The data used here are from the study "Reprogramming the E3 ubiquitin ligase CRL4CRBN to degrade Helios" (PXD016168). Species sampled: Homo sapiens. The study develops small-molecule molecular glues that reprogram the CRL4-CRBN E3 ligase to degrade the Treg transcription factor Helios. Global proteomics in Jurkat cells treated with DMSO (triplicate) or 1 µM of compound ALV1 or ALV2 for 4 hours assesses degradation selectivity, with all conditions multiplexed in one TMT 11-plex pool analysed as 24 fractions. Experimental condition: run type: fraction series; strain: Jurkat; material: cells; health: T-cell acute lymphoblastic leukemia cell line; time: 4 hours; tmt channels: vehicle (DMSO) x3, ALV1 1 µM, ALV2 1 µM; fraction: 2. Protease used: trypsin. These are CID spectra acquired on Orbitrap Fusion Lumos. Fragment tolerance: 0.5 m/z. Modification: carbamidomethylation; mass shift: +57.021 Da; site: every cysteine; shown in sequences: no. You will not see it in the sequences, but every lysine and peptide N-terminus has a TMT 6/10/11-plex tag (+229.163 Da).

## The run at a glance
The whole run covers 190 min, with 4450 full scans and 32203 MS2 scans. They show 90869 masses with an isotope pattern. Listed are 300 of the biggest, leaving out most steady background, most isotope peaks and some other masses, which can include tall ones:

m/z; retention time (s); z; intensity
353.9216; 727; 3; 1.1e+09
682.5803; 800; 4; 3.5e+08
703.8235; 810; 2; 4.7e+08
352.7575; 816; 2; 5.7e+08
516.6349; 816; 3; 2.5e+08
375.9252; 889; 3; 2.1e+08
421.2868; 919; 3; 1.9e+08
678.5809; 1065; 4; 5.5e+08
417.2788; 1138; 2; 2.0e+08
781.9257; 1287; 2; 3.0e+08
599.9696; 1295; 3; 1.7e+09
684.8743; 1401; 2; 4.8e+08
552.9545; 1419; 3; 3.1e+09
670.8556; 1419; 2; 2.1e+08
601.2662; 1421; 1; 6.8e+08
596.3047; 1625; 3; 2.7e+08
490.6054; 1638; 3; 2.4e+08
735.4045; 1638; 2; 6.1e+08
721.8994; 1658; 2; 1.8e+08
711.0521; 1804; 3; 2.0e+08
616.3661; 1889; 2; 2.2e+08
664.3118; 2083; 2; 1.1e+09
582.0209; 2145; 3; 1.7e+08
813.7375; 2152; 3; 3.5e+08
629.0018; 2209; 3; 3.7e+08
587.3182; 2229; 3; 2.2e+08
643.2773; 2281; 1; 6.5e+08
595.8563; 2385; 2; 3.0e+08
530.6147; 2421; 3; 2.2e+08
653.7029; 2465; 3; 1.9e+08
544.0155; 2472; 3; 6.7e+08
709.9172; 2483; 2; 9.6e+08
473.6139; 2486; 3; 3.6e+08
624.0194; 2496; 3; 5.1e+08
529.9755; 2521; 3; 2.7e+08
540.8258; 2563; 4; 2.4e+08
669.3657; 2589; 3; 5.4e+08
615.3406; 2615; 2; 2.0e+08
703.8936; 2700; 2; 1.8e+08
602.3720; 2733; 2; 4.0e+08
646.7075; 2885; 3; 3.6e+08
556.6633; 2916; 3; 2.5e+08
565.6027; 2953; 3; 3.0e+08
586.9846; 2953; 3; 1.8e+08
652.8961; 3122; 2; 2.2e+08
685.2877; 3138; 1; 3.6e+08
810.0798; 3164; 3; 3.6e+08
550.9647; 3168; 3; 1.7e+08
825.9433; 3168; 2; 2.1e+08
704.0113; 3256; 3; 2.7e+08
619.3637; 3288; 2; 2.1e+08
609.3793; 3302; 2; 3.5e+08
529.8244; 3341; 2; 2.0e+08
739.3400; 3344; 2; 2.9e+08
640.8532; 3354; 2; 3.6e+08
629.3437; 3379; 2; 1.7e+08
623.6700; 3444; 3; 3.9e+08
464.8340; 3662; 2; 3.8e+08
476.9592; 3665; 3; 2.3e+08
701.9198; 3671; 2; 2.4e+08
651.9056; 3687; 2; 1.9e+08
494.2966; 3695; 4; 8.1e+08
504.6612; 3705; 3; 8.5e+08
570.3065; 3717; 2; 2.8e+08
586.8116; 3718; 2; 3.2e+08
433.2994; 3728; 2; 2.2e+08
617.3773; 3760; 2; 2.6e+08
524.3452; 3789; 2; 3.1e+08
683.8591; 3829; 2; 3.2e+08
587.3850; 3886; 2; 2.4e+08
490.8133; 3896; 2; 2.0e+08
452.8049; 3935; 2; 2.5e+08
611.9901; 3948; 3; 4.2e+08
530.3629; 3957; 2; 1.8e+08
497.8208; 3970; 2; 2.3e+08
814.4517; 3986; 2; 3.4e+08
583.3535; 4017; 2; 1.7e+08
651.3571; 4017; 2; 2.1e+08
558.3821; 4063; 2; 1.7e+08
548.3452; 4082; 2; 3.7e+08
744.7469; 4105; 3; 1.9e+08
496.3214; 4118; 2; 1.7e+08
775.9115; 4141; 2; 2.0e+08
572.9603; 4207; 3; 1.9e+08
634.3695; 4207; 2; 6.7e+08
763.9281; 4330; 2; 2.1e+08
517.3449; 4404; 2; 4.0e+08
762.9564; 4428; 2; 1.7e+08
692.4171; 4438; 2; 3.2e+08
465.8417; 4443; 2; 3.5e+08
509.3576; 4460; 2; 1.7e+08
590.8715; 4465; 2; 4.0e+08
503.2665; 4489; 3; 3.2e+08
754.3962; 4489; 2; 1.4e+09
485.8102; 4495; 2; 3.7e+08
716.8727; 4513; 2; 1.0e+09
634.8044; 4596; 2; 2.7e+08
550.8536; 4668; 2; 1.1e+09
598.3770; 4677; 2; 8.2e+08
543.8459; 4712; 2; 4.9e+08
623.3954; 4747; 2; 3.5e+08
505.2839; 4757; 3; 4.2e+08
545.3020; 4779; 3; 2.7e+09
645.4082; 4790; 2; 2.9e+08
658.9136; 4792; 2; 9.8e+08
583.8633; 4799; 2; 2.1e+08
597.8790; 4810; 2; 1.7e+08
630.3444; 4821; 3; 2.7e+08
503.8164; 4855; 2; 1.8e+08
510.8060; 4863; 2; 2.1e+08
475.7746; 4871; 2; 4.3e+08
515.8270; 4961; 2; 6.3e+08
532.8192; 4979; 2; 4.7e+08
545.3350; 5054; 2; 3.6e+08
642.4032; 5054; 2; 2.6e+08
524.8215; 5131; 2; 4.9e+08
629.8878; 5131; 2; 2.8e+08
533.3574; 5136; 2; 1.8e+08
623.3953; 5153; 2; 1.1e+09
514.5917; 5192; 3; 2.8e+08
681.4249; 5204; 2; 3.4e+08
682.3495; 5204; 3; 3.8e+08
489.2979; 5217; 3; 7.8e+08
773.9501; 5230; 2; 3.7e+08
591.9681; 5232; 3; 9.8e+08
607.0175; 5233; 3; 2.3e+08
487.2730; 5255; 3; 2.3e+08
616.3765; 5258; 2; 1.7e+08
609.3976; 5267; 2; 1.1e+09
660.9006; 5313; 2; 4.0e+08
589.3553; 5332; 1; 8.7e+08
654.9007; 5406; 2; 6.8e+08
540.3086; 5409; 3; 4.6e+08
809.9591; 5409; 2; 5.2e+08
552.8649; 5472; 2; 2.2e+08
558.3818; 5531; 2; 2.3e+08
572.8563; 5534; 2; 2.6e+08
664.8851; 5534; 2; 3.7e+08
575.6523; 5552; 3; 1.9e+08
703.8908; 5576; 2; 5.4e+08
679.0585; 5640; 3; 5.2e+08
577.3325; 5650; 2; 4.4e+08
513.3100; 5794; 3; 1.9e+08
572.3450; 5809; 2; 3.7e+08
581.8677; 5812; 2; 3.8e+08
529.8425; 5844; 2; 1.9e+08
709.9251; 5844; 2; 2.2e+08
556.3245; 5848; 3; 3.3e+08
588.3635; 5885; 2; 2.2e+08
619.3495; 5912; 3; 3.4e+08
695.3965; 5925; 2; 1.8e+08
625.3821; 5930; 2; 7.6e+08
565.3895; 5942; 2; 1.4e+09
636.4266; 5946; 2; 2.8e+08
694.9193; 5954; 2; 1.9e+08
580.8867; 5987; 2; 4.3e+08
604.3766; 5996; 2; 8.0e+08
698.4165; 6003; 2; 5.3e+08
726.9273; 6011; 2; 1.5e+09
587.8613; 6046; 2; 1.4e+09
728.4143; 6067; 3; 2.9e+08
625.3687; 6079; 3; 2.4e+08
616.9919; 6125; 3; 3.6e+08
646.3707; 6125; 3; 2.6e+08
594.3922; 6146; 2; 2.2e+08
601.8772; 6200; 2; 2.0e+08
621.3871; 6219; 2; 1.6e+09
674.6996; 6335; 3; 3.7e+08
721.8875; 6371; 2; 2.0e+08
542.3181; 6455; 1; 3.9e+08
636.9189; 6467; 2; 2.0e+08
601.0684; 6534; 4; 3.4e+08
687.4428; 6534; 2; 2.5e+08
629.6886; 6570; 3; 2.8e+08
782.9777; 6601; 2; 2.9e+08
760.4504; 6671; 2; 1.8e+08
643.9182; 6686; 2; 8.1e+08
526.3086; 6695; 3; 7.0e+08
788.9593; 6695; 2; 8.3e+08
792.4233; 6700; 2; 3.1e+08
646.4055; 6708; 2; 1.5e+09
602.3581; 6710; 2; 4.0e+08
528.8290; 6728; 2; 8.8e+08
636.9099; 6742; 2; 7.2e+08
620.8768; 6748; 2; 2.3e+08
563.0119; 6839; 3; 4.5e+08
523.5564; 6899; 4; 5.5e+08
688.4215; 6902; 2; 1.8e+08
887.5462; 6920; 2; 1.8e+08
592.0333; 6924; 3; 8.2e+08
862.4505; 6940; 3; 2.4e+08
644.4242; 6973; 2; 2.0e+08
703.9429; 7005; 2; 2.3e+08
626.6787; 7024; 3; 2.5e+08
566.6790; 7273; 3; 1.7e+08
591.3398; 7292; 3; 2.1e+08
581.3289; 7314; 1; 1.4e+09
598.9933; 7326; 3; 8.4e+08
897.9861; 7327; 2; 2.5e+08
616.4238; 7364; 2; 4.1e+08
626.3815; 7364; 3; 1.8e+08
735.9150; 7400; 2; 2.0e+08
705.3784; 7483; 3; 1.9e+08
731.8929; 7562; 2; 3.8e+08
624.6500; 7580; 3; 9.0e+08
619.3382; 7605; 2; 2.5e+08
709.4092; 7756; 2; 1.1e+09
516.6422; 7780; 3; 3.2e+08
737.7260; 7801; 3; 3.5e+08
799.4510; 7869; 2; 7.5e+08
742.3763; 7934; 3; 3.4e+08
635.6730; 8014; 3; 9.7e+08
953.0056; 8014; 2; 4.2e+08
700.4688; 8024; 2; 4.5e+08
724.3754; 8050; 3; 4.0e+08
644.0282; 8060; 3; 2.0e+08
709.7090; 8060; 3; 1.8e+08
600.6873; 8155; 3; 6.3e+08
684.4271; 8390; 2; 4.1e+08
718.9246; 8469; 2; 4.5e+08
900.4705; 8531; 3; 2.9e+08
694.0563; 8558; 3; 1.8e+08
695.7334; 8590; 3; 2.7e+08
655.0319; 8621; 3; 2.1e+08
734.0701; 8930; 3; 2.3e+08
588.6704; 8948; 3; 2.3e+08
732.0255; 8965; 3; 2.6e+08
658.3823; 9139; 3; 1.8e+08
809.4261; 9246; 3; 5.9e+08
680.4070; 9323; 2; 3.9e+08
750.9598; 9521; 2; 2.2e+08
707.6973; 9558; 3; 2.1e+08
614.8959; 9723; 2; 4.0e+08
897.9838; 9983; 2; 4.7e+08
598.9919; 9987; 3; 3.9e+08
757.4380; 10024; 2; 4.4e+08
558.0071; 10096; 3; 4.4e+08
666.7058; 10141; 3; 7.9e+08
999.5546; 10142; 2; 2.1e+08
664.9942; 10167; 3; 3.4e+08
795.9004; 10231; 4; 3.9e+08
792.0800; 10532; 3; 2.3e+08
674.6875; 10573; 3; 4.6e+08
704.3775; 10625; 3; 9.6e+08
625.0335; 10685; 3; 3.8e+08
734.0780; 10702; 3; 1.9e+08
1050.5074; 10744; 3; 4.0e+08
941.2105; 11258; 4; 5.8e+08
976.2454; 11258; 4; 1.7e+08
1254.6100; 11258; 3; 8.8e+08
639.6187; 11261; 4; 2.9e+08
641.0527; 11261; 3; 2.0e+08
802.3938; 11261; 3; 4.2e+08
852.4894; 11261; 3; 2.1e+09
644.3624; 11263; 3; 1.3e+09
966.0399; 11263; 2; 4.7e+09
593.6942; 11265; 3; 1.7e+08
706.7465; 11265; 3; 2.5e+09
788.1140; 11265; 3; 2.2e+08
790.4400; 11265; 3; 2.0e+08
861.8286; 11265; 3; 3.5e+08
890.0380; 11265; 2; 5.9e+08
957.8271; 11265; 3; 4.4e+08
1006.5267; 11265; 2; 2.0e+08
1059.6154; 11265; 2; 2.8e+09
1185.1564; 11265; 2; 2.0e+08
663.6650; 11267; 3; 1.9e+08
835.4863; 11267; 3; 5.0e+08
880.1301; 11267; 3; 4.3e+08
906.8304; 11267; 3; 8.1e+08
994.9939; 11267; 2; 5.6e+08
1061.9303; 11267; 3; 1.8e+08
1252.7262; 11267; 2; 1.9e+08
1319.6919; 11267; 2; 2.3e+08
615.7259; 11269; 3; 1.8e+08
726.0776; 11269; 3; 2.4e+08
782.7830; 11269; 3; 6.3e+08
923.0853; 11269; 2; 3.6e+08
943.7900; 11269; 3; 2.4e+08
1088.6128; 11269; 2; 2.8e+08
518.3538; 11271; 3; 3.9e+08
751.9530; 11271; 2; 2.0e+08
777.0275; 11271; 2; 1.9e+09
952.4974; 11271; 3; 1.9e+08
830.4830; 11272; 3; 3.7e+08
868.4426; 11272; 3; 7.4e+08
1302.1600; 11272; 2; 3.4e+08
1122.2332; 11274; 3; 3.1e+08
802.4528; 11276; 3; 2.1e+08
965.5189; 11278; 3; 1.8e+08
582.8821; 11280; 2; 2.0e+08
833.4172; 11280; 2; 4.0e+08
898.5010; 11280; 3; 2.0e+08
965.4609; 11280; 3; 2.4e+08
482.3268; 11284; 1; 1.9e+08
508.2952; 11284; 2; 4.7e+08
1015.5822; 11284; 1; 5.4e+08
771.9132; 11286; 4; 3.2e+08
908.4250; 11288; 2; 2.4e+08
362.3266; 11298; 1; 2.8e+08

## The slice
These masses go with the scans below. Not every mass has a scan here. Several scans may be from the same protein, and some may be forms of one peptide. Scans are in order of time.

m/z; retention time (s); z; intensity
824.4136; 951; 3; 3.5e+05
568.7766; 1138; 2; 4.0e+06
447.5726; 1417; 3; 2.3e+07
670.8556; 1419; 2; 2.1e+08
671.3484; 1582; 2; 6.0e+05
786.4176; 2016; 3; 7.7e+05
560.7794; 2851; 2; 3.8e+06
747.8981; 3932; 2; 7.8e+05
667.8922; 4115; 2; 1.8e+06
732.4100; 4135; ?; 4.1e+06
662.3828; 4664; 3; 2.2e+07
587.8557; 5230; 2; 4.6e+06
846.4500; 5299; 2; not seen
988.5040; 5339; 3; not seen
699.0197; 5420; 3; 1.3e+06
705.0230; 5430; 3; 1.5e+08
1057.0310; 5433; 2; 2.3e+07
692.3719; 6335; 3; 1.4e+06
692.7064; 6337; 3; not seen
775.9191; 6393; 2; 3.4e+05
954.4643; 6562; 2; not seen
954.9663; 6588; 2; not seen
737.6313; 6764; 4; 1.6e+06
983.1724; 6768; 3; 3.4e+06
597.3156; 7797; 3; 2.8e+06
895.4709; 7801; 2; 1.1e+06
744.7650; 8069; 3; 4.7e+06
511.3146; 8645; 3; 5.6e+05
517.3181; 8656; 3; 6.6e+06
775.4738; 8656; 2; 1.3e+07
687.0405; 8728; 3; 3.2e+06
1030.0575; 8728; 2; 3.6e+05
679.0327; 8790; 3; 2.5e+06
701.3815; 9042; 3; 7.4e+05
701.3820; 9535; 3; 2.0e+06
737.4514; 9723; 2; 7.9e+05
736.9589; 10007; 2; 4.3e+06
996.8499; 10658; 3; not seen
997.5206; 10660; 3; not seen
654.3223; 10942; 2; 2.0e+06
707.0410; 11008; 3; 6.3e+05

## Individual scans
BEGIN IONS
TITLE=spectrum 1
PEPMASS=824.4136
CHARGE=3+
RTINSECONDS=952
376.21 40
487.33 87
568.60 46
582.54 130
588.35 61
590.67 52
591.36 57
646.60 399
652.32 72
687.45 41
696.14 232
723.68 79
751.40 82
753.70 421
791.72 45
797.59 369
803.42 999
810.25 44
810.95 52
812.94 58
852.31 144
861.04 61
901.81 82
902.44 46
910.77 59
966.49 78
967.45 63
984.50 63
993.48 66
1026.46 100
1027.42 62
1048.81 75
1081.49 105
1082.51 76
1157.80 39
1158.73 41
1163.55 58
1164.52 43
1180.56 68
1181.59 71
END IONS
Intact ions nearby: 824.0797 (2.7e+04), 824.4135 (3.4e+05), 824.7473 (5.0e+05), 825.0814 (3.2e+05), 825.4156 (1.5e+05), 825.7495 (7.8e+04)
Candidates:
  QEPQGQEHQVDNTVM(ox)EK (prob. 0.99)
Protein: Angiomotin-like protein 1 (AMOTL1, Q8IY63)
Fragment assignments: 376.21 y1, 487.33 b2, 582.54 b8^2+, 646.60 b9^2+, 652.32 y3, 696.14 b10^2+, 751.40 y4, 753.70 b11^2+, 861.04 b13^2+, 901.81 b14-H2O^2+ or b14-NH3^2+, 966.49 y6, 993.48 y15^2+, 1026.46 b7, 1027.42 b7 isotope, 1081.49 y7, 1082.51 y7 isotope, 1163.55 b8, 1164.52 b8 isotope, 1180.56 y8

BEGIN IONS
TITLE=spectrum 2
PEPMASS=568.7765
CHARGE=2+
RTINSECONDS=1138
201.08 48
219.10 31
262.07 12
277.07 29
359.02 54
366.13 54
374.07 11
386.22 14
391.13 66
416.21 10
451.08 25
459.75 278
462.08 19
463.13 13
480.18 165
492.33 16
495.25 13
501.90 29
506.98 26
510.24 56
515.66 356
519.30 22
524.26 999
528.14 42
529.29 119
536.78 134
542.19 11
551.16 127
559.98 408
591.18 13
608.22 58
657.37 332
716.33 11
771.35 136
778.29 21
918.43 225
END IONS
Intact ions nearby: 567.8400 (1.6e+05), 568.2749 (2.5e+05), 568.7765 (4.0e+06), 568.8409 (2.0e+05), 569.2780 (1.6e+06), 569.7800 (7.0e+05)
Candidates:
  EGLQNM(ox)EA (prob. 0.99)
Protein: Stress-induced-phosphoprotein 1 (STIP1, P31948)
Fragment assignments: 201.08 y2-H2O, 219.10 y2, 366.13 y3, 416.21 b2, 480.18 y4, 529.29 b3, 559.98 prec-H2O^2+, 608.22 y5, 657.37 b4, 771.35 b5, 778.29 y7, 918.43 b6

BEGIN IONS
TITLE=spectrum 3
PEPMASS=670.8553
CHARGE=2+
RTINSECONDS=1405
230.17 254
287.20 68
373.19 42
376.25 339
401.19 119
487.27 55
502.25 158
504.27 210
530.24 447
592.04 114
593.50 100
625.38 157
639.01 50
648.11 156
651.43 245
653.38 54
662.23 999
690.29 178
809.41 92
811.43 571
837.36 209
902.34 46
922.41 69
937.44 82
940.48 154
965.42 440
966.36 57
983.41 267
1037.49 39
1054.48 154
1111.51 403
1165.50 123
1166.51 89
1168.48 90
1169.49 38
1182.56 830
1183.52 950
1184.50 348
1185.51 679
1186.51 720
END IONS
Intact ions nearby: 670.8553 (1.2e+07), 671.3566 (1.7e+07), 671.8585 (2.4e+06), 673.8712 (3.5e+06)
Candidates:
  GNECFQK (prob. 0.99)
Protein: Stress-induced-phosphoprotein 1 (STIP1, P31948)
Fragment assignments: 287.20 b1, 373.19 a2, 376.25 y1, 401.19 b2, 487.27 y2-NH3, 502.25 a3, 504.27 y2, 530.24 b3, 651.43 y3, 690.29 b4, 809.41 a5, 811.43 y4, 837.36 b5, 922.41 y5-H2O, 937.44 a6, 940.48 y5, 965.42 b6, 966.36 b6 isotope, 1037.49 y6-NH3, 1054.48 y6

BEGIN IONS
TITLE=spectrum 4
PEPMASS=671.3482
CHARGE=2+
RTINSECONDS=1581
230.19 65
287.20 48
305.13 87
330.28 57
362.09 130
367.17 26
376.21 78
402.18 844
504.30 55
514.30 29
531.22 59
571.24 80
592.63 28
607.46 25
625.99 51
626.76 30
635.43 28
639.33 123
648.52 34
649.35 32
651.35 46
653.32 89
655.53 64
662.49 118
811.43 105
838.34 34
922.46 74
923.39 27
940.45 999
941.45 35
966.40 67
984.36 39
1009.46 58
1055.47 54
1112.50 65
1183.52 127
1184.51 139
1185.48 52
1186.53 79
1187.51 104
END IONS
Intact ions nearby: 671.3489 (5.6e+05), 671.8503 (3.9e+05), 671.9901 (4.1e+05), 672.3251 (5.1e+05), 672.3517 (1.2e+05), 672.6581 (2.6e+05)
Against scan 3, this peptide measures about 0.99 Da heavier. The peaks in common include that scan's b1, y1, y2, y3, y4 and y5.
Candidates:
  GN(deam)ECFQK (prob. 0.99)
Protein: Stress-induced-phosphoprotein 1 (STIP1, P31948)
Fragment assignments: 287.20 b1, 376.21 y1, 402.18 b2, 504.30 y2, 514.30 b3-NH3, 531.22 b3, 651.35 y3, 662.49 prec-H2O^2+, 811.43 y4, 838.34 b5, 922.46 y5-H2O, 940.45 y5, 941.45 y5 isotope, 966.40 b6, 1055.47 y6

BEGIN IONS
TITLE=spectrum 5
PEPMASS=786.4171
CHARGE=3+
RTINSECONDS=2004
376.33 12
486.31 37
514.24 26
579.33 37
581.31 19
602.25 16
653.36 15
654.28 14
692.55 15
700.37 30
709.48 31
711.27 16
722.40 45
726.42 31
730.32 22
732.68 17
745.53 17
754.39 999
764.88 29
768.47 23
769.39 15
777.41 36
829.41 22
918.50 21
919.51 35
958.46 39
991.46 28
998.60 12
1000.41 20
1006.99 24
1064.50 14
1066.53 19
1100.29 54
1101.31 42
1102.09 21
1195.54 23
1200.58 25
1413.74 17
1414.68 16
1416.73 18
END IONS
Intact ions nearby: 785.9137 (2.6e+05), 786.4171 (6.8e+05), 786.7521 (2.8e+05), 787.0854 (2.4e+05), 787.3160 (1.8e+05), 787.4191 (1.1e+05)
Candidates:
  DQEQVELEGESSAPPRK (prob. 0.99)
Protein: DET1- and DDB1-associated protein 1 (DDA1, Q9BW61)
Fragment assignments: 486.31 y7^2+, 579.33 y9^2+, 602.25 b3, 700.37 y11^2+, 709.48 y4-NH3, 726.42 y4, 730.32 b4, 764.88 y12^2+, 829.41 b5, 958.46 b6, 991.46 b16^2+, 1006.99 y16^2+, 1200.58 b8

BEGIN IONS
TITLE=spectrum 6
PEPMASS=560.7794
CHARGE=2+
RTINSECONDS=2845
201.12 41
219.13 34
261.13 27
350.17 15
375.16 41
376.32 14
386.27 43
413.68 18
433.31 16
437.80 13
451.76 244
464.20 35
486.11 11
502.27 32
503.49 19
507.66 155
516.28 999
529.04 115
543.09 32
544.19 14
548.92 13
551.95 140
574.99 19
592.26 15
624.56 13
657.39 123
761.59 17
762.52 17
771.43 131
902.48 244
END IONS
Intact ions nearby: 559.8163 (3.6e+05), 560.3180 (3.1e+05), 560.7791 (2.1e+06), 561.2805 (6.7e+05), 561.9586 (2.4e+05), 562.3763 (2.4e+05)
Compared with scan 2, the neutral mass is about 15.99 Da lighter. Recurring here: that scan's b4, b5 and y2. Moved by the same mass: that scan's b6 to 902.48, y3 to 350.17, y4 to 464.20.
Candidates:
  EGLQNMEA (prob. 0.99)
Protein: Stress-induced-phosphoprotein 1 (STIP1, P31948)
Fragment assignments: 201.12 y2-H2O, 219.13 y2, 350.17 y3, 464.20 y4, 551.95 prec-H2O^2+, 657.39 b4, 771.43 b5, 902.48 b6

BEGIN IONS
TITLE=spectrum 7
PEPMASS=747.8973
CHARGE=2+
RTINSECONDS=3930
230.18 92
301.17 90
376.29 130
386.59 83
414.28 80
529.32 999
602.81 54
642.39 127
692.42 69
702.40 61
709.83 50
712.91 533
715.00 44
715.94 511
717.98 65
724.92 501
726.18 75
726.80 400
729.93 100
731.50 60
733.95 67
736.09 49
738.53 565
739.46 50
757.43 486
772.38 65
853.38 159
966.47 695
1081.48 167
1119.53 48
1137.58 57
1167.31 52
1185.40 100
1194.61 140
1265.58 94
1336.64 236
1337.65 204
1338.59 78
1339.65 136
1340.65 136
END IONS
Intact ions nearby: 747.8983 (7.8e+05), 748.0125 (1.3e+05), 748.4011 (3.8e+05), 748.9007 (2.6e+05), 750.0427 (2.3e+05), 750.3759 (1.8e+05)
Candidates:
  ALDLDSS(fo)CK (prob. 0.45)
  ALDLDS(fo)SCK (prob. 0.45)
These differ only in where the modification sits.
Protein: Stress-induced-phosphoprotein 1 (STIP1, P31948)
Fragment assignments (top candidate): 301.17 b1, 376.29 y1, 414.28 b2, 529.32 b3, 642.39 b4, 757.43 b5, 853.38 y5, 966.47 y6, 1081.48 y7, 1119.53 b8, 1194.61 y8

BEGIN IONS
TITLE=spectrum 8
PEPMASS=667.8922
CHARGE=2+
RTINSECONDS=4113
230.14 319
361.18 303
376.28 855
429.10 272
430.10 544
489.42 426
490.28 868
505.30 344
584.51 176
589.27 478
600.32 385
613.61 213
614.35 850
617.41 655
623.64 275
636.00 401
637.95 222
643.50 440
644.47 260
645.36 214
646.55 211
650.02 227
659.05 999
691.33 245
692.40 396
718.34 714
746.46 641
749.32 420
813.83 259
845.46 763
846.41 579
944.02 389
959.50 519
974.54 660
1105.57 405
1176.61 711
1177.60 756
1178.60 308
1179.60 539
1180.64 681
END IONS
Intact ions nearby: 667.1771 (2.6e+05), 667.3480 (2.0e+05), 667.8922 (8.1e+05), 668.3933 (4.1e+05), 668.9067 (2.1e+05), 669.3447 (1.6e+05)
Candidates:
  MEVEQLK (prob. 0.99)
Protein: Guanine nucleotide-binding protein G(I)/G(S)/G(O) subunit gamma-T2 (GNGT2, O14610)
Fragment assignments: 361.18 b1, 376.28 y1, 489.42 y2, 490.28 b2, 589.27 b3, 617.41 y3, 659.05 prec-H2O^2+, 718.34 b4, 746.46 y4, 845.46 y5, 959.50 b6, 974.54 y6

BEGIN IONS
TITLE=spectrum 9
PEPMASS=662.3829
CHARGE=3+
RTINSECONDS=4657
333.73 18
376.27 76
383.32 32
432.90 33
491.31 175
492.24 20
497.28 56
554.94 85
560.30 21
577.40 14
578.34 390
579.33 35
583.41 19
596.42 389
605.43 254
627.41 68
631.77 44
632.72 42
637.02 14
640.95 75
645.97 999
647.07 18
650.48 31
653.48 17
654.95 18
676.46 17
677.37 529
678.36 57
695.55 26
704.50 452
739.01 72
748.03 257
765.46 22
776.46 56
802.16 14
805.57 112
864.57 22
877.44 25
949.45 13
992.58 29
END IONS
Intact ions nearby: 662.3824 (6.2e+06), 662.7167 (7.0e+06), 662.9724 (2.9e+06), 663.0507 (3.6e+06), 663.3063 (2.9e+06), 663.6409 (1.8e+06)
Candidates:
  ISHVVVEDTVVSDK (prob. 0.99)
Protein: Wings apart-like protein homolog (WAPL, Q7Z5K2)
Fragment assignments: 376.27 y1, 383.32 b5^2+, 432.90 b6^2+, 491.31 y2, 492.24 y2 isotope, 554.94 b8^2+, 560.30 y3-H2O, 578.34 y3, 579.33 y3 isotope, 596.42 b9-H2O^2+, 605.43 b9^2+, 645.97 b10-H2O^2+, 677.37 y4, 678.36 y4 isotope, 695.55 b11-H2O^2+, 704.50 b11^2+, 739.01 b12-H2O^2+, 748.03 b12^2+, 765.46 b5, 776.46 y5, 805.57 b13^2+, 864.57 b6, 877.44 y6, 992.58 y7

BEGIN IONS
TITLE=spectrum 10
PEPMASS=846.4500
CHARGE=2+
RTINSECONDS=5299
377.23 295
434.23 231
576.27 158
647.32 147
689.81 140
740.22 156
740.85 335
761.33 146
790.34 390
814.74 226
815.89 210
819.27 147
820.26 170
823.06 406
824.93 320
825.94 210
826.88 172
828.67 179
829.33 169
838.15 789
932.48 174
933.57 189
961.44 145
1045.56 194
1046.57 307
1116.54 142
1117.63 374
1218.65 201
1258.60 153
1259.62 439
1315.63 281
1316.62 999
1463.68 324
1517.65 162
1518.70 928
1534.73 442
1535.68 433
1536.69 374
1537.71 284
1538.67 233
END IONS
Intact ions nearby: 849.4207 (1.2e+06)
Candidates:
  FGPNSSLLATGGADR (prob. 0.99)
Protein: Protein Atg16l2 (ATG16L2, Q8NAA4)
Fragment assignments: 377.23 b1, 434.23 b2, 576.27 y6, 647.32 y7, 819.27 b6, 932.48 b7, 1045.56 b8, 1116.54 b9, 1258.60 y13, 1315.63 y14, 1517.65 b14

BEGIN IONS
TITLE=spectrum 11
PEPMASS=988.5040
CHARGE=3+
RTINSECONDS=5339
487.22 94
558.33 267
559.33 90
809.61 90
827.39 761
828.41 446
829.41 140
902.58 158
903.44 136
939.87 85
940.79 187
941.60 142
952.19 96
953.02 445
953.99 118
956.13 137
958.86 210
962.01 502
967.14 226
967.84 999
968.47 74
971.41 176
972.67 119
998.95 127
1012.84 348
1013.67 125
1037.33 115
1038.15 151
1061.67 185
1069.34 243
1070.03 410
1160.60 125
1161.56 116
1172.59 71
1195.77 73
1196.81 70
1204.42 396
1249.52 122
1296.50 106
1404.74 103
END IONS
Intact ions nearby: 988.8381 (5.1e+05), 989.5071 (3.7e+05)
Candidates:
  SGLLGQM(ox)NNPSTNGVNGHLPGDALAAGR (prob. 0.60)
  none of these (prob. 0.40)
Protein: Mediator of RNA polymerase II transcription subunit 4 (MED4, Q9NPJ6), if the peptide is right
Fragment assignments: 487.22 y5 or b3, 558.33 y6, 559.33 y6 isotope, 827.39 y9, 828.41 y9 isotope, 902.58 y19^2+, 1012.84 b18^2+, 1069.34 b19^2+, 1160.60 b9, 1161.56 b9 isotope, 1404.74 y15

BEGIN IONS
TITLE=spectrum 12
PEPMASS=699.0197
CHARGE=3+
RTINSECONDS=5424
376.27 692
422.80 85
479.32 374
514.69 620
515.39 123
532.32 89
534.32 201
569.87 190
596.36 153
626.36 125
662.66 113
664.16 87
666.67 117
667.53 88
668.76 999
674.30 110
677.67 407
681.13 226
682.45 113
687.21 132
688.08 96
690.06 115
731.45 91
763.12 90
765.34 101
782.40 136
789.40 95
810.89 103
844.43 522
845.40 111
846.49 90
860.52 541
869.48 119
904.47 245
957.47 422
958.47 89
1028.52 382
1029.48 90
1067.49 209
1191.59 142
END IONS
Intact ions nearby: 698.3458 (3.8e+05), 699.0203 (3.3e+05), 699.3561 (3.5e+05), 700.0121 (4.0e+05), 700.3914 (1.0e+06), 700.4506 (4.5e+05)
Candidates:
  EAEDGIIAYDD(-h2o)CGVK (prob. 0.65)
  EAEDGIIAYD(-h2o)DCGVK (prob. 0.25)
These differ only in where the modification sits.
Protein: Cold shock domain-containing protein E1 (CSDE1, O75534)
Fragment assignments (top candidate): 376.27 y1, 479.32 b7^2+, 514.69 b8^2+, 532.32 y3, 534.32 y7^2+, 569.87 y8^2+, 596.36 b9^2+, 626.36 y9^2+, 674.30 b4, 731.45 b5, 782.40 b12^2+, 789.40 y5, 810.89 b13^2+, 844.43 b6, 845.40 b6 isotope, 860.52 b14^2+, 904.47 y6, 957.47 b7, 958.47 b7 isotope, 1028.52 b8, 1029.48 b8 isotope, 1067.49 y7, 1191.59 b9

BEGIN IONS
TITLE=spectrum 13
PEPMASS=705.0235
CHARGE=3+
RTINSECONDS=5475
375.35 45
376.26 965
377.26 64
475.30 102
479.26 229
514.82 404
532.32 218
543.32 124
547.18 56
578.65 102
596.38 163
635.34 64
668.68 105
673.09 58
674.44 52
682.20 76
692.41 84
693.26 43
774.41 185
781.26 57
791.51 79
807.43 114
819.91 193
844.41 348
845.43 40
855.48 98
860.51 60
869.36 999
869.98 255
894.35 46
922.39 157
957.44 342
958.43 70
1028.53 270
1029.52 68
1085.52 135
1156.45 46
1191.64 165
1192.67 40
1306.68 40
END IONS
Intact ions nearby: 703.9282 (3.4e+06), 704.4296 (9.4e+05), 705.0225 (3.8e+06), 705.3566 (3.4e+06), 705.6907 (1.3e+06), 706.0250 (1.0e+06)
Candidates:
  EAEDGIIAYDDCGVK (prob. 0.99)
Protein: Cold shock domain-containing protein E1 (CSDE1, O75534)
Fragment assignments: 376.26 y1, 377.26 y1 isotope, 475.30 y2, 479.26 b7^2+, 514.82 b8^2+, 532.32 y3, 543.32 y7^2+, 578.65 y8^2+, 596.38 b9^2+, 635.34 y9^2+, 692.41 y4, 693.26 y4 isotope, 791.51 b12^2+, 807.43 y5, 819.91 b13^2+, 844.41 b6, 845.43 b6 isotope, 860.51 b14-H2O^2+, 869.36 b14^2+, 922.39 y6, 957.44 b7, 958.43 b7 isotope, 1028.53 b8, 1029.52 b8 isotope, 1085.52 y7, 1156.45 y8, 1191.64 b9, 1192.67 b9 isotope, 1306.68 b10

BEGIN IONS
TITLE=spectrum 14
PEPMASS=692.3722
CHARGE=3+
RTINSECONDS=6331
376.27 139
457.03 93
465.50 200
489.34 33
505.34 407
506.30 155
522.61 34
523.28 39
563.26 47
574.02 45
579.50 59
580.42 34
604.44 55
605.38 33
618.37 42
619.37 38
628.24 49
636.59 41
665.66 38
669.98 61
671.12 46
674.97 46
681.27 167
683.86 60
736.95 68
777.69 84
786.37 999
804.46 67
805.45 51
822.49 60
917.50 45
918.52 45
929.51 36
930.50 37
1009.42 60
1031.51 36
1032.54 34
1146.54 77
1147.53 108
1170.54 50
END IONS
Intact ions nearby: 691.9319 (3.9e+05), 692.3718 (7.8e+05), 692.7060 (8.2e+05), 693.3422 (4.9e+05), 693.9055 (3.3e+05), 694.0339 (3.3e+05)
Candidates:
  M(ox)QLWLNDPNNVEK (prob. 0.99)
Protein: Homeobox protein cut-like 1 (CUX1, P39880)
Fragment assignments: 376.27 y1, 457.03 y6-NH3^2+, 465.50 y6^2+, 505.34 y2, 506.30 y2 isotope, 574.02 b7^2+, 604.44 y3, 618.37 b3, 636.59 y9^2+, 786.37 y11^2+ or b11^2+, 804.46 b4, 917.50 b5, 929.51 y6, 1031.51 b6, 1146.54 b7

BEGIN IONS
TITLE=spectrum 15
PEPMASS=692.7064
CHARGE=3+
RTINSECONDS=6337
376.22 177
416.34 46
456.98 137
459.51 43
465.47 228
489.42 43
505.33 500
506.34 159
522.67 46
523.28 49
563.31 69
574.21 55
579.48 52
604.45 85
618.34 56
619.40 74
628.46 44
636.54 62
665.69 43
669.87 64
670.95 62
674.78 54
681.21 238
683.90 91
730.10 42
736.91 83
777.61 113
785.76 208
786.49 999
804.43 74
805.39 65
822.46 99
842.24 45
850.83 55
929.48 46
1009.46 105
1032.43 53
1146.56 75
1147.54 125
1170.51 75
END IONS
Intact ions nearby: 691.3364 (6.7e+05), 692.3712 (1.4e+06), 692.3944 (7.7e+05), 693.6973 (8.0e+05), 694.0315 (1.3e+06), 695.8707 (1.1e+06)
Candidates:
  M(ox)QLWLNDPNNVEK as its M+1 isotope (prob. 0.65)
  M(ox)Q(deam)LWLNDPNNVEK (prob. 0.30)
Either deamidation, or the instrument picked a heavier isotope.
Protein: Homeobox protein cut-like 1 (CUX1, P39880)
Fragment assignments (top candidate): 376.22 y1, 465.47 y6^2+, 505.33 y2, 506.34 y2 isotope, 604.45 y3, 618.34 b3, 636.54 y9^2+, 785.76 b11^2+ or y11^2+, 804.43 b4, 929.48 y6, 1146.56 b7

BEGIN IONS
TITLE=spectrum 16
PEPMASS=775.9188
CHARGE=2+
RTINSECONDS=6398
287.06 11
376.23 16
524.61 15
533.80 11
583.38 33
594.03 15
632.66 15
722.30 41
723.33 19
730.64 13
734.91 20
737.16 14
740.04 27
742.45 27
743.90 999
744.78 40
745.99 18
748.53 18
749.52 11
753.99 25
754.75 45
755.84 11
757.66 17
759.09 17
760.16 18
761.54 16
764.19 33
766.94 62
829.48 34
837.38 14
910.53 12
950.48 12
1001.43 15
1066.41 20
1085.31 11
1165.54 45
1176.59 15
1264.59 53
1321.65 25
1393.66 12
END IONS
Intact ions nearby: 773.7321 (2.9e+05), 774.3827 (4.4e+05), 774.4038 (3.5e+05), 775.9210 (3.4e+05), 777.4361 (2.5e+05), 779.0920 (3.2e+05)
Candidates:
  ETM(ox)DVLLEISR (prob. 0.90)
Protein: Mitotic-spindle organizing protein 1 (MZT1, Q08AG7)
Fragment assignments: 722.30 b4, 723.33 b4 isotope, 766.94 prec-H2O^2+, 829.48 y7

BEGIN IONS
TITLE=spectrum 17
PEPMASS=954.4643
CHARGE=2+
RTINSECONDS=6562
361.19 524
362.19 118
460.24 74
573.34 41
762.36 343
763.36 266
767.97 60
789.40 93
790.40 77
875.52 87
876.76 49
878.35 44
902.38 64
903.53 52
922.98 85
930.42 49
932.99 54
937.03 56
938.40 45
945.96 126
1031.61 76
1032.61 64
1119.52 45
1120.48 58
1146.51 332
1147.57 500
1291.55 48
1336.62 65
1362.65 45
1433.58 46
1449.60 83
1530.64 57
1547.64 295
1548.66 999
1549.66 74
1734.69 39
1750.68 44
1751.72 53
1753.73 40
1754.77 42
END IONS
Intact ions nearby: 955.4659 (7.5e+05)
Candidates:
  TELSELEDGSAADWR (prob. 0.99)
Protein: ETS translocation variant 3 (ETV3, P41162)
Fragment assignments: 361.19 y2, 362.19 y2 isotope, 460.24 b2, 573.34 b3, 762.36 y7, 789.40 b5, 902.38 b6, 1031.61 b7, 1119.52 y10, 1146.51 b8, 1530.64 b13-NH3, 1547.64 b13

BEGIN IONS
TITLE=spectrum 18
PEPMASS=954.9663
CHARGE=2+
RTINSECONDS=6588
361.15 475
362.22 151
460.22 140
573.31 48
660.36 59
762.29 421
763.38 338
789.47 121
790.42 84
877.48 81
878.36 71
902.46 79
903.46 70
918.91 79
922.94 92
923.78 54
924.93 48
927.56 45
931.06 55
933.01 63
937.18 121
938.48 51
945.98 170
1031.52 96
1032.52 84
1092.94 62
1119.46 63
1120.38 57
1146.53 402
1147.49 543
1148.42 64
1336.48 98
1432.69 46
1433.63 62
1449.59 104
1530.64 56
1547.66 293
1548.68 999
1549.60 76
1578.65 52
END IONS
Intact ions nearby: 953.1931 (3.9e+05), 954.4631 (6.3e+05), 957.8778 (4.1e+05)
Candidates:
  TELSELEDGSAADWR as its M+1 isotope (prob. 0.99)
Protein: ETS translocation variant 3 (ETV3, P41162)
Fragment assignments: 361.15 y2, 362.22 y2 isotope, 460.22 b2, 573.31 b3, 660.36 b4, 762.29 y7, 789.47 b5 or y14^2+, 877.48 y8, 902.46 b6, 1031.52 b7, 1119.46 y10, 1120.38 y10 isotope, 1146.53 b8, 1432.69 b12, 1530.64 b13-NH3, 1547.66 b13

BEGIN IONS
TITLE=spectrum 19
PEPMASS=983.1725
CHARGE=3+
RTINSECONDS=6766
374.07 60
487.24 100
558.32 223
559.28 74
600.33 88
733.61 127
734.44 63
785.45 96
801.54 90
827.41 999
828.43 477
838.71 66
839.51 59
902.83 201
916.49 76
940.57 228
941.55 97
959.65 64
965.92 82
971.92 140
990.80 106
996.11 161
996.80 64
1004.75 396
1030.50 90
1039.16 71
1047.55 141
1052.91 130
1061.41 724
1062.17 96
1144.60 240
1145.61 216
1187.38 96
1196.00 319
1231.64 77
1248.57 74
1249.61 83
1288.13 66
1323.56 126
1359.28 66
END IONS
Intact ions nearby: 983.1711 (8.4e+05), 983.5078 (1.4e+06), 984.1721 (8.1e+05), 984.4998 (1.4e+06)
Candidates:
  SGLLGQMNNPSTNGVNGHLPGDALAAGR (prob. 0.99)
Protein: Mediator of RNA polymerase II transcription subunit 4 (MED4, Q9NPJ6)
Fragment assignments: 487.24 y5 or b3, 558.32 y6, 559.28 y6 isotope, 600.33 b4, 785.45 b6, 827.41 y9, 828.43 y9 isotope, 902.83 y19^2+, 916.49 b7, 940.57 y10, 941.55 y10 isotope, 959.65 y20^2+, 1004.75 b18^2+, 1030.50 b8, 1061.41 b19^2+, 1144.60 b9, 1145.61 b9 isotope, 1196.00 b22^2+, 1248.57 y13, 1323.56 b25^2+

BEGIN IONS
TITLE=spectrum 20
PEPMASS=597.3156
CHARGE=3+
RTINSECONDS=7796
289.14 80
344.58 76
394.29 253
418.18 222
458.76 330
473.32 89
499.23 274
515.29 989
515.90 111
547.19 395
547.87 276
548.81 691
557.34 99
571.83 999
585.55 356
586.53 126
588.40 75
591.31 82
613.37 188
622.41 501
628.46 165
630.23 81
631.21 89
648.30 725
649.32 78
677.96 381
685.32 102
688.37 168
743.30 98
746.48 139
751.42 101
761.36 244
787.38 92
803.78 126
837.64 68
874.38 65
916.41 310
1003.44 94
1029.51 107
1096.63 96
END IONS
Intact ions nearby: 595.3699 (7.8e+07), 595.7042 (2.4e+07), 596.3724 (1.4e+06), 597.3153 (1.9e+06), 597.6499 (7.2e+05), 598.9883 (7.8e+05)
Candidates:
  AQQMVEILTEENR (prob. 0.99)
Protein: Angiomotin-like protein 1 (AMOTL1, Q8IY63)
Fragment assignments: 289.14 y2, 344.58 b4^2+, 394.29 b5^2+, 418.18 y3, 458.76 b6^2+, 515.29 b7^2+, 547.19 y4, 557.34 b3, 571.83 b8^2+, 591.31 prec-H2O^3+, 613.37 b9-H2O^2+, 622.41 b9^2+, 630.23 y5-H2O, 631.21 y5-NH3, 648.30 y5, 649.32 y5 isotope, 677.96 b10-H2O^2+, 688.37 b4, 743.30 y6-H2O, 751.42 b11^2+, 761.36 y6, 787.38 b5, 874.38 y7, 916.41 b6, 1003.44 y8, 1029.51 b7

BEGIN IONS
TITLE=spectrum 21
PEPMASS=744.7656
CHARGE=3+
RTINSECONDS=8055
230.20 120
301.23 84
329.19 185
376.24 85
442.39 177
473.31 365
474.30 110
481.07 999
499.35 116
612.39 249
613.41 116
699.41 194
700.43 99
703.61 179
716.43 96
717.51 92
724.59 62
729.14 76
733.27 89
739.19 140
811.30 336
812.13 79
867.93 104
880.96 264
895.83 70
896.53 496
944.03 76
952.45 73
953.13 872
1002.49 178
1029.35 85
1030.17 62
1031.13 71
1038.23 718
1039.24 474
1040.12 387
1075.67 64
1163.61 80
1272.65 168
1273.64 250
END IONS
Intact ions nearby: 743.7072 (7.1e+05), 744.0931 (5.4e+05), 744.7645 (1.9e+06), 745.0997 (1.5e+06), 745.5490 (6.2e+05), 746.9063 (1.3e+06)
Candidates:
  VLGLSQGSVSDMLSRPK (prob. 0.99)
Protein: Homeobox protein cut-like 1 (CUX1, P39880) (or a close relative)
Fragment assignments: 301.23 a1, 329.19 b1, 376.24 y1, 442.39 b2, 473.31 y2, 474.30 y2 isotope, 481.07 y6^2+, 499.35 b3, 612.39 b4, 613.41 b4 isotope, 699.41 b5, 700.43 b5 isotope, 703.61 y11^2+, 716.43 y4, 811.30 y13^2+, 867.93 y14^2+, 880.96 b15^2+, 895.83 y15^2+, 952.45 y16^2+, 1075.67 y7, 1272.65 b11

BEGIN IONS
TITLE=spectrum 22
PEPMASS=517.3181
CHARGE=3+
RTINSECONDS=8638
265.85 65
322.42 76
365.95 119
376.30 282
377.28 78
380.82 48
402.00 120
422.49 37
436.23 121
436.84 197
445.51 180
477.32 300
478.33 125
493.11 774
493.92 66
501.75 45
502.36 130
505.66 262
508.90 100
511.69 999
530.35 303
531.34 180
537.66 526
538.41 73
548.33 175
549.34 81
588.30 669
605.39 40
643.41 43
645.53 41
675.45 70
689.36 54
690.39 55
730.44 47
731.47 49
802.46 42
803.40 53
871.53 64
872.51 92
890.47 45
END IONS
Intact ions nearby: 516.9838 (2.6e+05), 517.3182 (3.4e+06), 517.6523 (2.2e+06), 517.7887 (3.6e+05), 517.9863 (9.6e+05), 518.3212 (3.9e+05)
Candidates:
  CLSVISLATK (prob. 0.99)
Protein: Wings apart-like protein homolog (WAPL, Q7Z5K2)
Fragment assignments: 365.95 y5-H2O^2+, 376.30 y1, 377.28 y1 isotope, 402.00 b5^2+, 436.23 b6-H2O^2+, 445.51 b6^2+, 477.32 y2, 478.33 y2 isotope, 493.11 b7-H2O^2+, 501.75 b7^2+, 511.69 prec-H2O^3+, 530.35 y3-H2O, 537.66 b8^2+, 548.33 y3, 549.34 y3 isotope, 588.30 b9^2+, 643.41 y4-H2O, 689.36 b4, 730.44 y5-H2O, 731.47 y5-NH3, 802.46 b5, 871.53 b6-H2O

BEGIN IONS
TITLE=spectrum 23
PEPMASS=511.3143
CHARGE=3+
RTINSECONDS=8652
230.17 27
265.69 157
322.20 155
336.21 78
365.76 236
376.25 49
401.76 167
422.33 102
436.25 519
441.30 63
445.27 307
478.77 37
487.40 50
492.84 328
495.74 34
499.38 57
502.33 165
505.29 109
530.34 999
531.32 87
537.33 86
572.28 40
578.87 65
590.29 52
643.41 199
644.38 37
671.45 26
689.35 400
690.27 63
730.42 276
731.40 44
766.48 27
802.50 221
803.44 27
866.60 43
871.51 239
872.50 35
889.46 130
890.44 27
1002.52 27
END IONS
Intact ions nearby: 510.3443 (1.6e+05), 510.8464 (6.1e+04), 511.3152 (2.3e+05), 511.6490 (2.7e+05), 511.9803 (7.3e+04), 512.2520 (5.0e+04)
Relative to scan 22, this peptide measures about 18.01 Da lighter. Shared peaks include that scan's b4, b5, b5^2+, b6^2+, b8^2+ and y1. Shifted by that mass, divided by the ion's charge: that scan's b9^2+ to 578.87, y3 to 530.34.
Candidates:
  CLSVISLAT(-h2o)K (prob. 0.90)
Protein: Wings apart-like protein homolog (WAPL, Q7Z5K2)
Fragment assignments: 230.17 y2^2+, 265.69 y3^2+, 322.20 y4^2+, 365.76 y5^2+, 376.25 y1, 401.76 b5^2+, 422.33 y6^2+, 436.25 b6-H2O^2+, 441.30 y2-H2O, 445.27 b6^2+, 492.84 b7-H2O^2+, 505.29 prec-H2O^3+, 530.34 y3, 531.32 y3 isotope, 537.33 b8^2+, 572.28 b3-H2O, 578.87 b9^2+, 590.29 b3, 643.41 y4, 644.38 y4 isotope, 671.45 b4-H2O, 689.35 b4, 690.27 b4 isotope, 730.42 y5, 731.40 y5 isotope, 802.50 b5, 803.44 b5 isotope, 871.51 b6-H2O, 872.50 b6-H2O isotope, 889.46 b6, 890.44 b6 isotope, 1002.52 b7

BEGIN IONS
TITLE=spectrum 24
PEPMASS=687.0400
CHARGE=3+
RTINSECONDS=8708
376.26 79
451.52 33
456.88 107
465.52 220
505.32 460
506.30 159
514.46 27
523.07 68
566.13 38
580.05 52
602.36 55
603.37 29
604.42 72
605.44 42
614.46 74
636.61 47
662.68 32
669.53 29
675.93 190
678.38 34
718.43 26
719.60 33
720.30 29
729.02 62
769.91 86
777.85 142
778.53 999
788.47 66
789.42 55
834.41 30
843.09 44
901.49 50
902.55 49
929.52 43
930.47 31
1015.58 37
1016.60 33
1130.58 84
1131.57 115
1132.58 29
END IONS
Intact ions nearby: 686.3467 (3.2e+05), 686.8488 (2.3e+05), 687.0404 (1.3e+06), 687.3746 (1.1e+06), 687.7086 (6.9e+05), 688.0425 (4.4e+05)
Against scan 14, the neutral mass is about 16.00 Da lighter. Recurring here: that scan's y1, y2, y3, y6 and y6^2+. Moved by the same mass: that scan's b3 to 602.36, b4 to 788.47, b5 to 901.49, b6 to 1015.58, b7 to 1130.58.
Candidates:
  MQLWLNDPNNVEK (prob. 0.99)
Protein: Homeobox protein cut-like 1 (CUX1, P39880)
Fragment assignments: 376.26 y1, 465.52 y6^2+, 505.32 y2, 506.30 y2 isotope, 602.36 b3, 603.37 b3 isotope, 604.42 y3, 614.46 b8^2+, 718.43 y4, 777.85 b11^2+, 788.47 b4, 901.49 b5, 929.52 y6, 930.47 y6 isotope, 1015.58 b6, 1130.58 b7

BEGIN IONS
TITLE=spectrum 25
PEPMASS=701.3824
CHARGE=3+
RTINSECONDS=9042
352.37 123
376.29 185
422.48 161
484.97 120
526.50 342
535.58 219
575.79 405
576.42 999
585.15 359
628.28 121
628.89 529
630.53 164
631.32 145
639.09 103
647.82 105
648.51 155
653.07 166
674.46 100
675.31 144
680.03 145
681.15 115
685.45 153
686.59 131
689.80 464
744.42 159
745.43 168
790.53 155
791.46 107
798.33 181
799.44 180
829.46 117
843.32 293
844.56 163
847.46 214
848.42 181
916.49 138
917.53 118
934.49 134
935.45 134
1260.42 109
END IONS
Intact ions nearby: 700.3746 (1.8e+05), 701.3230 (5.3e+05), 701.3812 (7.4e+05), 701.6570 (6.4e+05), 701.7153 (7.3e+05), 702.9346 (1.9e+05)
Candidates:
  TLMM(ox)FVTVSGSPTEK (prob. 0.70)
  TLM(ox)MFVTVSGSPTEK (prob. 0.30)
These differ only in where the modification sits.
Protein: LRP chaperone MESD (MESD, Q14696)
Fragment assignments (top candidate): 352.37 y4^2+, 376.29 y1, 484.97 b6^2+, 526.50 b7-H2O^2+, 535.58 b7^2+, 575.79 b8-H2O^2+, 585.15 b8^2+, 628.28 b9^2+, 685.45 y4-H2O, 790.53 y5, 829.46 y6-H2O, 847.46 y6, 934.49 y7

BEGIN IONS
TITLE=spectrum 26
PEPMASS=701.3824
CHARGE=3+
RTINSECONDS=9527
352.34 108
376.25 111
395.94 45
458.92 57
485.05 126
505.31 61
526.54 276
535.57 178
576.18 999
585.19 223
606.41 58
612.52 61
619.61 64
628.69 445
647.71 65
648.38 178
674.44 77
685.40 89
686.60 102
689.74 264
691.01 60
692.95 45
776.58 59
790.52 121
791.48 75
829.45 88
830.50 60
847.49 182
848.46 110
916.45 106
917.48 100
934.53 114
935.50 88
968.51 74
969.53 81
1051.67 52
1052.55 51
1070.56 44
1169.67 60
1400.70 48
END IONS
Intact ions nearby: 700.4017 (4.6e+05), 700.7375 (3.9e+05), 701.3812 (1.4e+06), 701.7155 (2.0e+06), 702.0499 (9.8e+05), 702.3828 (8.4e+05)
Candidates:
  TLMM(ox)FVTVSGSPTEK (prob. 0.55)
  TLM(ox)MFVTVSGSPTEK (prob. 0.45)
These differ only in where the modification sits.
Protein: LRP chaperone MESD (MESD, Q14696)
Fragment assignments (top candidate): 352.34 y4^2+, 376.25 y1, 395.94 y5^2+, 458.92 y7-H2O^2+, 485.05 b6^2+, 505.31 y2, 526.54 b7-H2O^2+, 535.57 b7^2+, 576.18 b8-H2O^2+, 585.19 b8^2+, 606.41 y3, 628.69 b9^2+, 685.40 y4-H2O, 691.01 y11^2+, 790.52 y5, 791.48 y5 isotope, 829.45 y6-H2O, 847.49 y6, 848.46 y6 isotope, 934.53 y7, 968.51 b6

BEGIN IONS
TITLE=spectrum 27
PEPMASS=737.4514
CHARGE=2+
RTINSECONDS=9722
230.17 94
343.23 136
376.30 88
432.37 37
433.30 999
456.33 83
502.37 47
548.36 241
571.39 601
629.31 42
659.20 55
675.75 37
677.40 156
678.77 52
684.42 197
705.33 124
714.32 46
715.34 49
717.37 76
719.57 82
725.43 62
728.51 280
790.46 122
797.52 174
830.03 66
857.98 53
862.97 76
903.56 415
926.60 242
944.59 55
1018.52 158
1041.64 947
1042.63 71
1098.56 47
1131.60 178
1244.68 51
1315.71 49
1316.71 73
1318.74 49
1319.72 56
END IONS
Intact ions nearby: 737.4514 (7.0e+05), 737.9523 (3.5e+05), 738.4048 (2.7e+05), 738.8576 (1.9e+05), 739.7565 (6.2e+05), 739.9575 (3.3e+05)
Candidates:
  IIDLLEN(deam)GK (prob. 0.99)
Protein: Glucose 1,6-bisphosphate synthase (PGM2L1, Q6PCE3)
Fragment assignments: 343.23 b1, 376.30 y1, 433.30 y2, 456.33 b2, 548.36 y3, 571.39 b3, 677.40 y4, 684.42 b4, 728.51 prec-H2O^2+, 790.46 y5, 797.52 b5, 903.56 y6, 926.60 b6, 1018.52 y7, 1041.64 b7, 1042.63 b7 isotope, 1098.56 b8, 1131.60 y8

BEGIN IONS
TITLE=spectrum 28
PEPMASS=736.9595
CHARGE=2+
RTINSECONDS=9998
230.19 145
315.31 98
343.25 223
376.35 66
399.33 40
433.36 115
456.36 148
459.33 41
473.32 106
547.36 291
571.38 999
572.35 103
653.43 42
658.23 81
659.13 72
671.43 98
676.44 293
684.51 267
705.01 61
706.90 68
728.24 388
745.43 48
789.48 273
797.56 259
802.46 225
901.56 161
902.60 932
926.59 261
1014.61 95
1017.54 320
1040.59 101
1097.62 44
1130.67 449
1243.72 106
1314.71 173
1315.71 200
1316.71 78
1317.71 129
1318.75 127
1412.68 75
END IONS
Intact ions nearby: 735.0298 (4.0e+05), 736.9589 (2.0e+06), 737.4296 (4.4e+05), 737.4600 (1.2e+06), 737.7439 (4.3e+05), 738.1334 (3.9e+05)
Relative to scan 27, the neutral mass is about 0.98 Da lighter. Recurring here: that scan's b1, b2, b3, b4, b5, b6, y1 and y2.
Candidates:
  IIDLLENGK (prob. 0.99)
Protein: Glucose 1,6-bisphosphate synthase (PGM2L1, Q6PCE3)
Fragment assignments: 315.31 a1, 343.25 b1, 376.35 y1, 433.36 y2, 456.36 b2, 547.36 y3, 571.38 b3, 572.35 b3 isotope, 676.44 y4, 684.51 b4, 728.24 prec-H2O^2+, 789.48 y5, 797.56 b5, 902.60 y6, 926.59 b6, 1017.54 y7, 1040.59 b7, 1097.62 b8, 1130.67 y8

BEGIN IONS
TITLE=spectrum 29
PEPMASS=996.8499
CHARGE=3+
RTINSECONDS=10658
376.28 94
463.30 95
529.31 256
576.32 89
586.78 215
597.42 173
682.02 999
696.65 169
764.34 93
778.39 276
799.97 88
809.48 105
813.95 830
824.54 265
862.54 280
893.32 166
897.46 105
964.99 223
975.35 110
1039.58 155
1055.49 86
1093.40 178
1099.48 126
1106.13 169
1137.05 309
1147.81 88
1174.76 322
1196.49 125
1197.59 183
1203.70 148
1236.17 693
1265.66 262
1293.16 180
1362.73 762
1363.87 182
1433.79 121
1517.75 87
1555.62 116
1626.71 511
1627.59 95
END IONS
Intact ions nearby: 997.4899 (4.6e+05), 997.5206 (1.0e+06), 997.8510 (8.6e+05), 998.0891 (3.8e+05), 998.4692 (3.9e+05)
Candidates:
  RGELPCDDYGYAPPETEIVPLVLR (prob. 0.90)
Protein: Sterol regulatory element-binding protein cleavage-activating protein (SCAP, Q12770)
Fragment assignments: 529.31 b7^2+, 586.78 b8^2+, 597.42 y5, 682.02 y12^2+, 764.34 b5-H2O, 778.39 b11^2+, 809.48 y7, 813.95 b12^2+, 862.54 b13^2+, 975.35 b15^2+, 1039.58 y9, 1196.49 b19^2+, 1236.17 b20-H2O^2+, 1265.66 y11, 1362.73 y12, 1363.87 y12 isotope, 1433.79 y13, 1555.62 b11, 1626.71 b12, 1627.59 b12 isotope

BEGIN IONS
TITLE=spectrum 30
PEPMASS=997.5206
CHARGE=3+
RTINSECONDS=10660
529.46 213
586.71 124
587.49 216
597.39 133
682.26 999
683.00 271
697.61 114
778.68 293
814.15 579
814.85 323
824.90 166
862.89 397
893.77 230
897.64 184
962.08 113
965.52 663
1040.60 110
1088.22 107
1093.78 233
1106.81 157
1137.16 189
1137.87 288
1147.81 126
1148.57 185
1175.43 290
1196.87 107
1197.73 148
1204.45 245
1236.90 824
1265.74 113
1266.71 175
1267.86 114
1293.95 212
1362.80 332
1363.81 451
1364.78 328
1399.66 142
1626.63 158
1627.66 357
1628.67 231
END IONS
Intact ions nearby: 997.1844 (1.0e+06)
Candidates:
  RGELPCDDYGYAPPETEIVPLVLR as its M+2 isotope (prob. 0.85)
  none of these (prob. 0.15)
Protein: Sterol regulatory element-binding protein cleavage-activating protein (SCAP, Q12770)
Fragment assignments: 529.46 b7^2+, 586.71 b8^2+, 597.39 y5, 682.26 y12^2+, 778.68 b11^2+, 814.15 b12^2+, 862.89 b13^2+, 1040.60 b7-NH3, 1196.87 b19^2+, 1265.74 y11, 1362.80 y12, 1626.63 b12

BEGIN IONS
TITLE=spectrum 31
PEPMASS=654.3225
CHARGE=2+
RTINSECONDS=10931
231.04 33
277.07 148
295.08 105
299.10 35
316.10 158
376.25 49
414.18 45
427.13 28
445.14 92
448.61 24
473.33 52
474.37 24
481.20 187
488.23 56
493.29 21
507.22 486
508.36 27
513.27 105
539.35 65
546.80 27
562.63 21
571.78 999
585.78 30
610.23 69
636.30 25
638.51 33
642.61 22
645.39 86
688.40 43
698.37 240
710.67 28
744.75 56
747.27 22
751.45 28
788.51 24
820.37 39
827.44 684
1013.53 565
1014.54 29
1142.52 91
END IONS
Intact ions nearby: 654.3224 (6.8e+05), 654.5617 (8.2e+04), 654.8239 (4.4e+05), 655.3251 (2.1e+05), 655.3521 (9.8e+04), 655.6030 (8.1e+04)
Candidates:
  EEPIEWEF (prob. 0.99)
Protein: Homeobox protein cut-like 1 (CUX1, P39880)
Fragment assignments: 277.07 y2-H2O, 295.08 y2, 481.20 y3, 488.23 b2, 610.23 y4, 645.39 prec-H2O^2+, 698.37 b4, 820.37 y6, 827.44 b5, 1013.53 b6, 1014.54 b6 isotope, 1142.52 b7

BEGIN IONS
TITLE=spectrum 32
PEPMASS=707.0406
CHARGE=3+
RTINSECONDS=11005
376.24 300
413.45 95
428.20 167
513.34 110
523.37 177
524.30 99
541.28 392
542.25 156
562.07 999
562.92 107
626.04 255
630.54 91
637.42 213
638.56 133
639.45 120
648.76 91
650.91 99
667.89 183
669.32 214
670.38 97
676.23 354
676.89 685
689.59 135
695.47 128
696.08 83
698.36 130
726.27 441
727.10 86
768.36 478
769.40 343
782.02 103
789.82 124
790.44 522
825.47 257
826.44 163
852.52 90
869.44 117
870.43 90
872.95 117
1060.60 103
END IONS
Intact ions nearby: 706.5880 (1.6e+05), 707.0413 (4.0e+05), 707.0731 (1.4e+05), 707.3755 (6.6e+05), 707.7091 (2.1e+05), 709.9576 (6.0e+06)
Candidates: none found

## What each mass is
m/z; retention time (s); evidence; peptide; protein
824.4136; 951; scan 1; QEPQGQEHQVDNTVM(ox)EK; AMOTL1
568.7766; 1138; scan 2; EGLQNM(ox)EA; STIP1
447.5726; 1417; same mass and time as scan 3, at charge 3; GNECFQK; STIP1
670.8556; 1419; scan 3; GNECFQK; STIP1
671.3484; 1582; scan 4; GN(deam)ECFQK; STIP1
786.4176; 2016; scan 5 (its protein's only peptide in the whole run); DQEQVELEGESSAPPRK; DDA1 (rests on one peptide)
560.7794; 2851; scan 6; EGLQNMEA; STIP1
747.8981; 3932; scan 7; ALDLDSS(fo)CK (site uncertain); STIP1
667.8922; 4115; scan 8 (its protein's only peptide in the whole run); MEVEQLK; GNGT2 (rests on one peptide)
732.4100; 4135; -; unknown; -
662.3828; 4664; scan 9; ISHVVVEDTVVSDK; WAPL
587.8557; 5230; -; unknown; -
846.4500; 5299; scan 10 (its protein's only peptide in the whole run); FGPNSSLLATGGADR; ATG16L2 (rests on one peptide)
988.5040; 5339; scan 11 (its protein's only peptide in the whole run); SGLLGQM(ox)NNPSTNGVNGHLPGDALAAGR (uncertain); MED4, if the peptide is right (rests on one peptide)
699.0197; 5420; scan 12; EAEDGIIAYDD(-h2o)CGVK (site uncertain); CSDE1
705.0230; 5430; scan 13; EAEDGIIAYDDCGVK; CSDE1
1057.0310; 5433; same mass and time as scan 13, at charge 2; EAEDGIIAYDDCGVK; CSDE1
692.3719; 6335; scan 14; M(ox)QLWLNDPNNVEK; CUX1
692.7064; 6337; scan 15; M(ox)QLWLNDPNNVEK as its M+1 isotope (uncertain); CUX1
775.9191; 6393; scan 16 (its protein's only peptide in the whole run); ETM(ox)DVLLEISR; MZT1 (rests on one peptide)
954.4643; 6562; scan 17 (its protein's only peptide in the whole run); TELSELEDGSAADWR; ETV3 (rests on one peptide)
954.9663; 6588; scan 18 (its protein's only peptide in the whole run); TELSELEDGSAADWR as its M+1 isotope; ETV3 (rests on one peptide)
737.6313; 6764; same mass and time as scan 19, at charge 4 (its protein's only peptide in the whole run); SGLLGQMNNPSTNGVNGHLPGDALAAGR; MED4 (rests on one peptide)
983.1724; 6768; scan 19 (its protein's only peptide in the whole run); SGLLGQMNNPSTNGVNGHLPGDALAAGR; MED4 (rests on one peptide)
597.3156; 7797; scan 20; AQQMVEILTEENR; AMOTL1
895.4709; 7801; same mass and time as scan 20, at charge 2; AQQMVEILTEENR; AMOTL1
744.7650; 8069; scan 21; VLGLSQGSVSDMLSRPK; CUX1 (or a close relative)
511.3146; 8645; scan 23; CLSVISLAT(-h2o)K; WAPL
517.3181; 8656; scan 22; CLSVISLATK; WAPL
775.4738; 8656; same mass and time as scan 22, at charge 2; CLSVISLATK; WAPL
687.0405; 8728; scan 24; MQLWLNDPNNVEK; CUX1
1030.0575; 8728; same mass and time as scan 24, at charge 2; MQLWLNDPNNVEK; CUX1
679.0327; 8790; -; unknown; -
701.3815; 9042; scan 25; TLMM(ox)FVTVSGSPTEK (site uncertain); MESD
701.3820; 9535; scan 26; TLMM(ox)FVTVSGSPTEK (site uncertain); MESD
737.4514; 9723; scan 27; IIDLLEN(deam)GK; PGM2L1
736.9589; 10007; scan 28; IIDLLENGK; PGM2L1
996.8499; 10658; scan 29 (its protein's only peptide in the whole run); RGELPCDDYGYAPPETEIVPLVLR; SCAP (rests on one peptide)
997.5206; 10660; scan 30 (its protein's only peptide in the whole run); RGELPCDDYGYAPPETEIVPLVLR as its M+2 isotope; SCAP (rests on one peptide)
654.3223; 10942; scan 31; EEPIEWEF; CUX1
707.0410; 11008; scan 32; unknown; -

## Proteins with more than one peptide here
- Scans 1 and 20: 2 peptides of Angiomotin-like protein 1 (AMOTL1, Q8IY63). These scans cover residues 158-174 and 441-453 of its 956 residues.
- Scans 2, 3, 4, 6 and 7: 3 peptides of Stress-induced-phosphoprotein 1 (STIP1, P31948). These scans cover residues 110-117, 367-373 and 454-462 of its 543 residues.
- Scans 9, 22 and 23: 2 peptides of Wings apart-like protein homolog (WAPL, Q7Z5K2). These scans cover residues 119-132 and 675-684 of its 1190 residues.
- Scans 14, 15, 21, 24 and 31: 3 peptides of Homeobox protein cut-like 1 (CUX1, P39880). These scans cover residues 970-986, 1185-1197 and 1498-1505 of its 1505 residues. 1 of the peptides could also come from a close relative.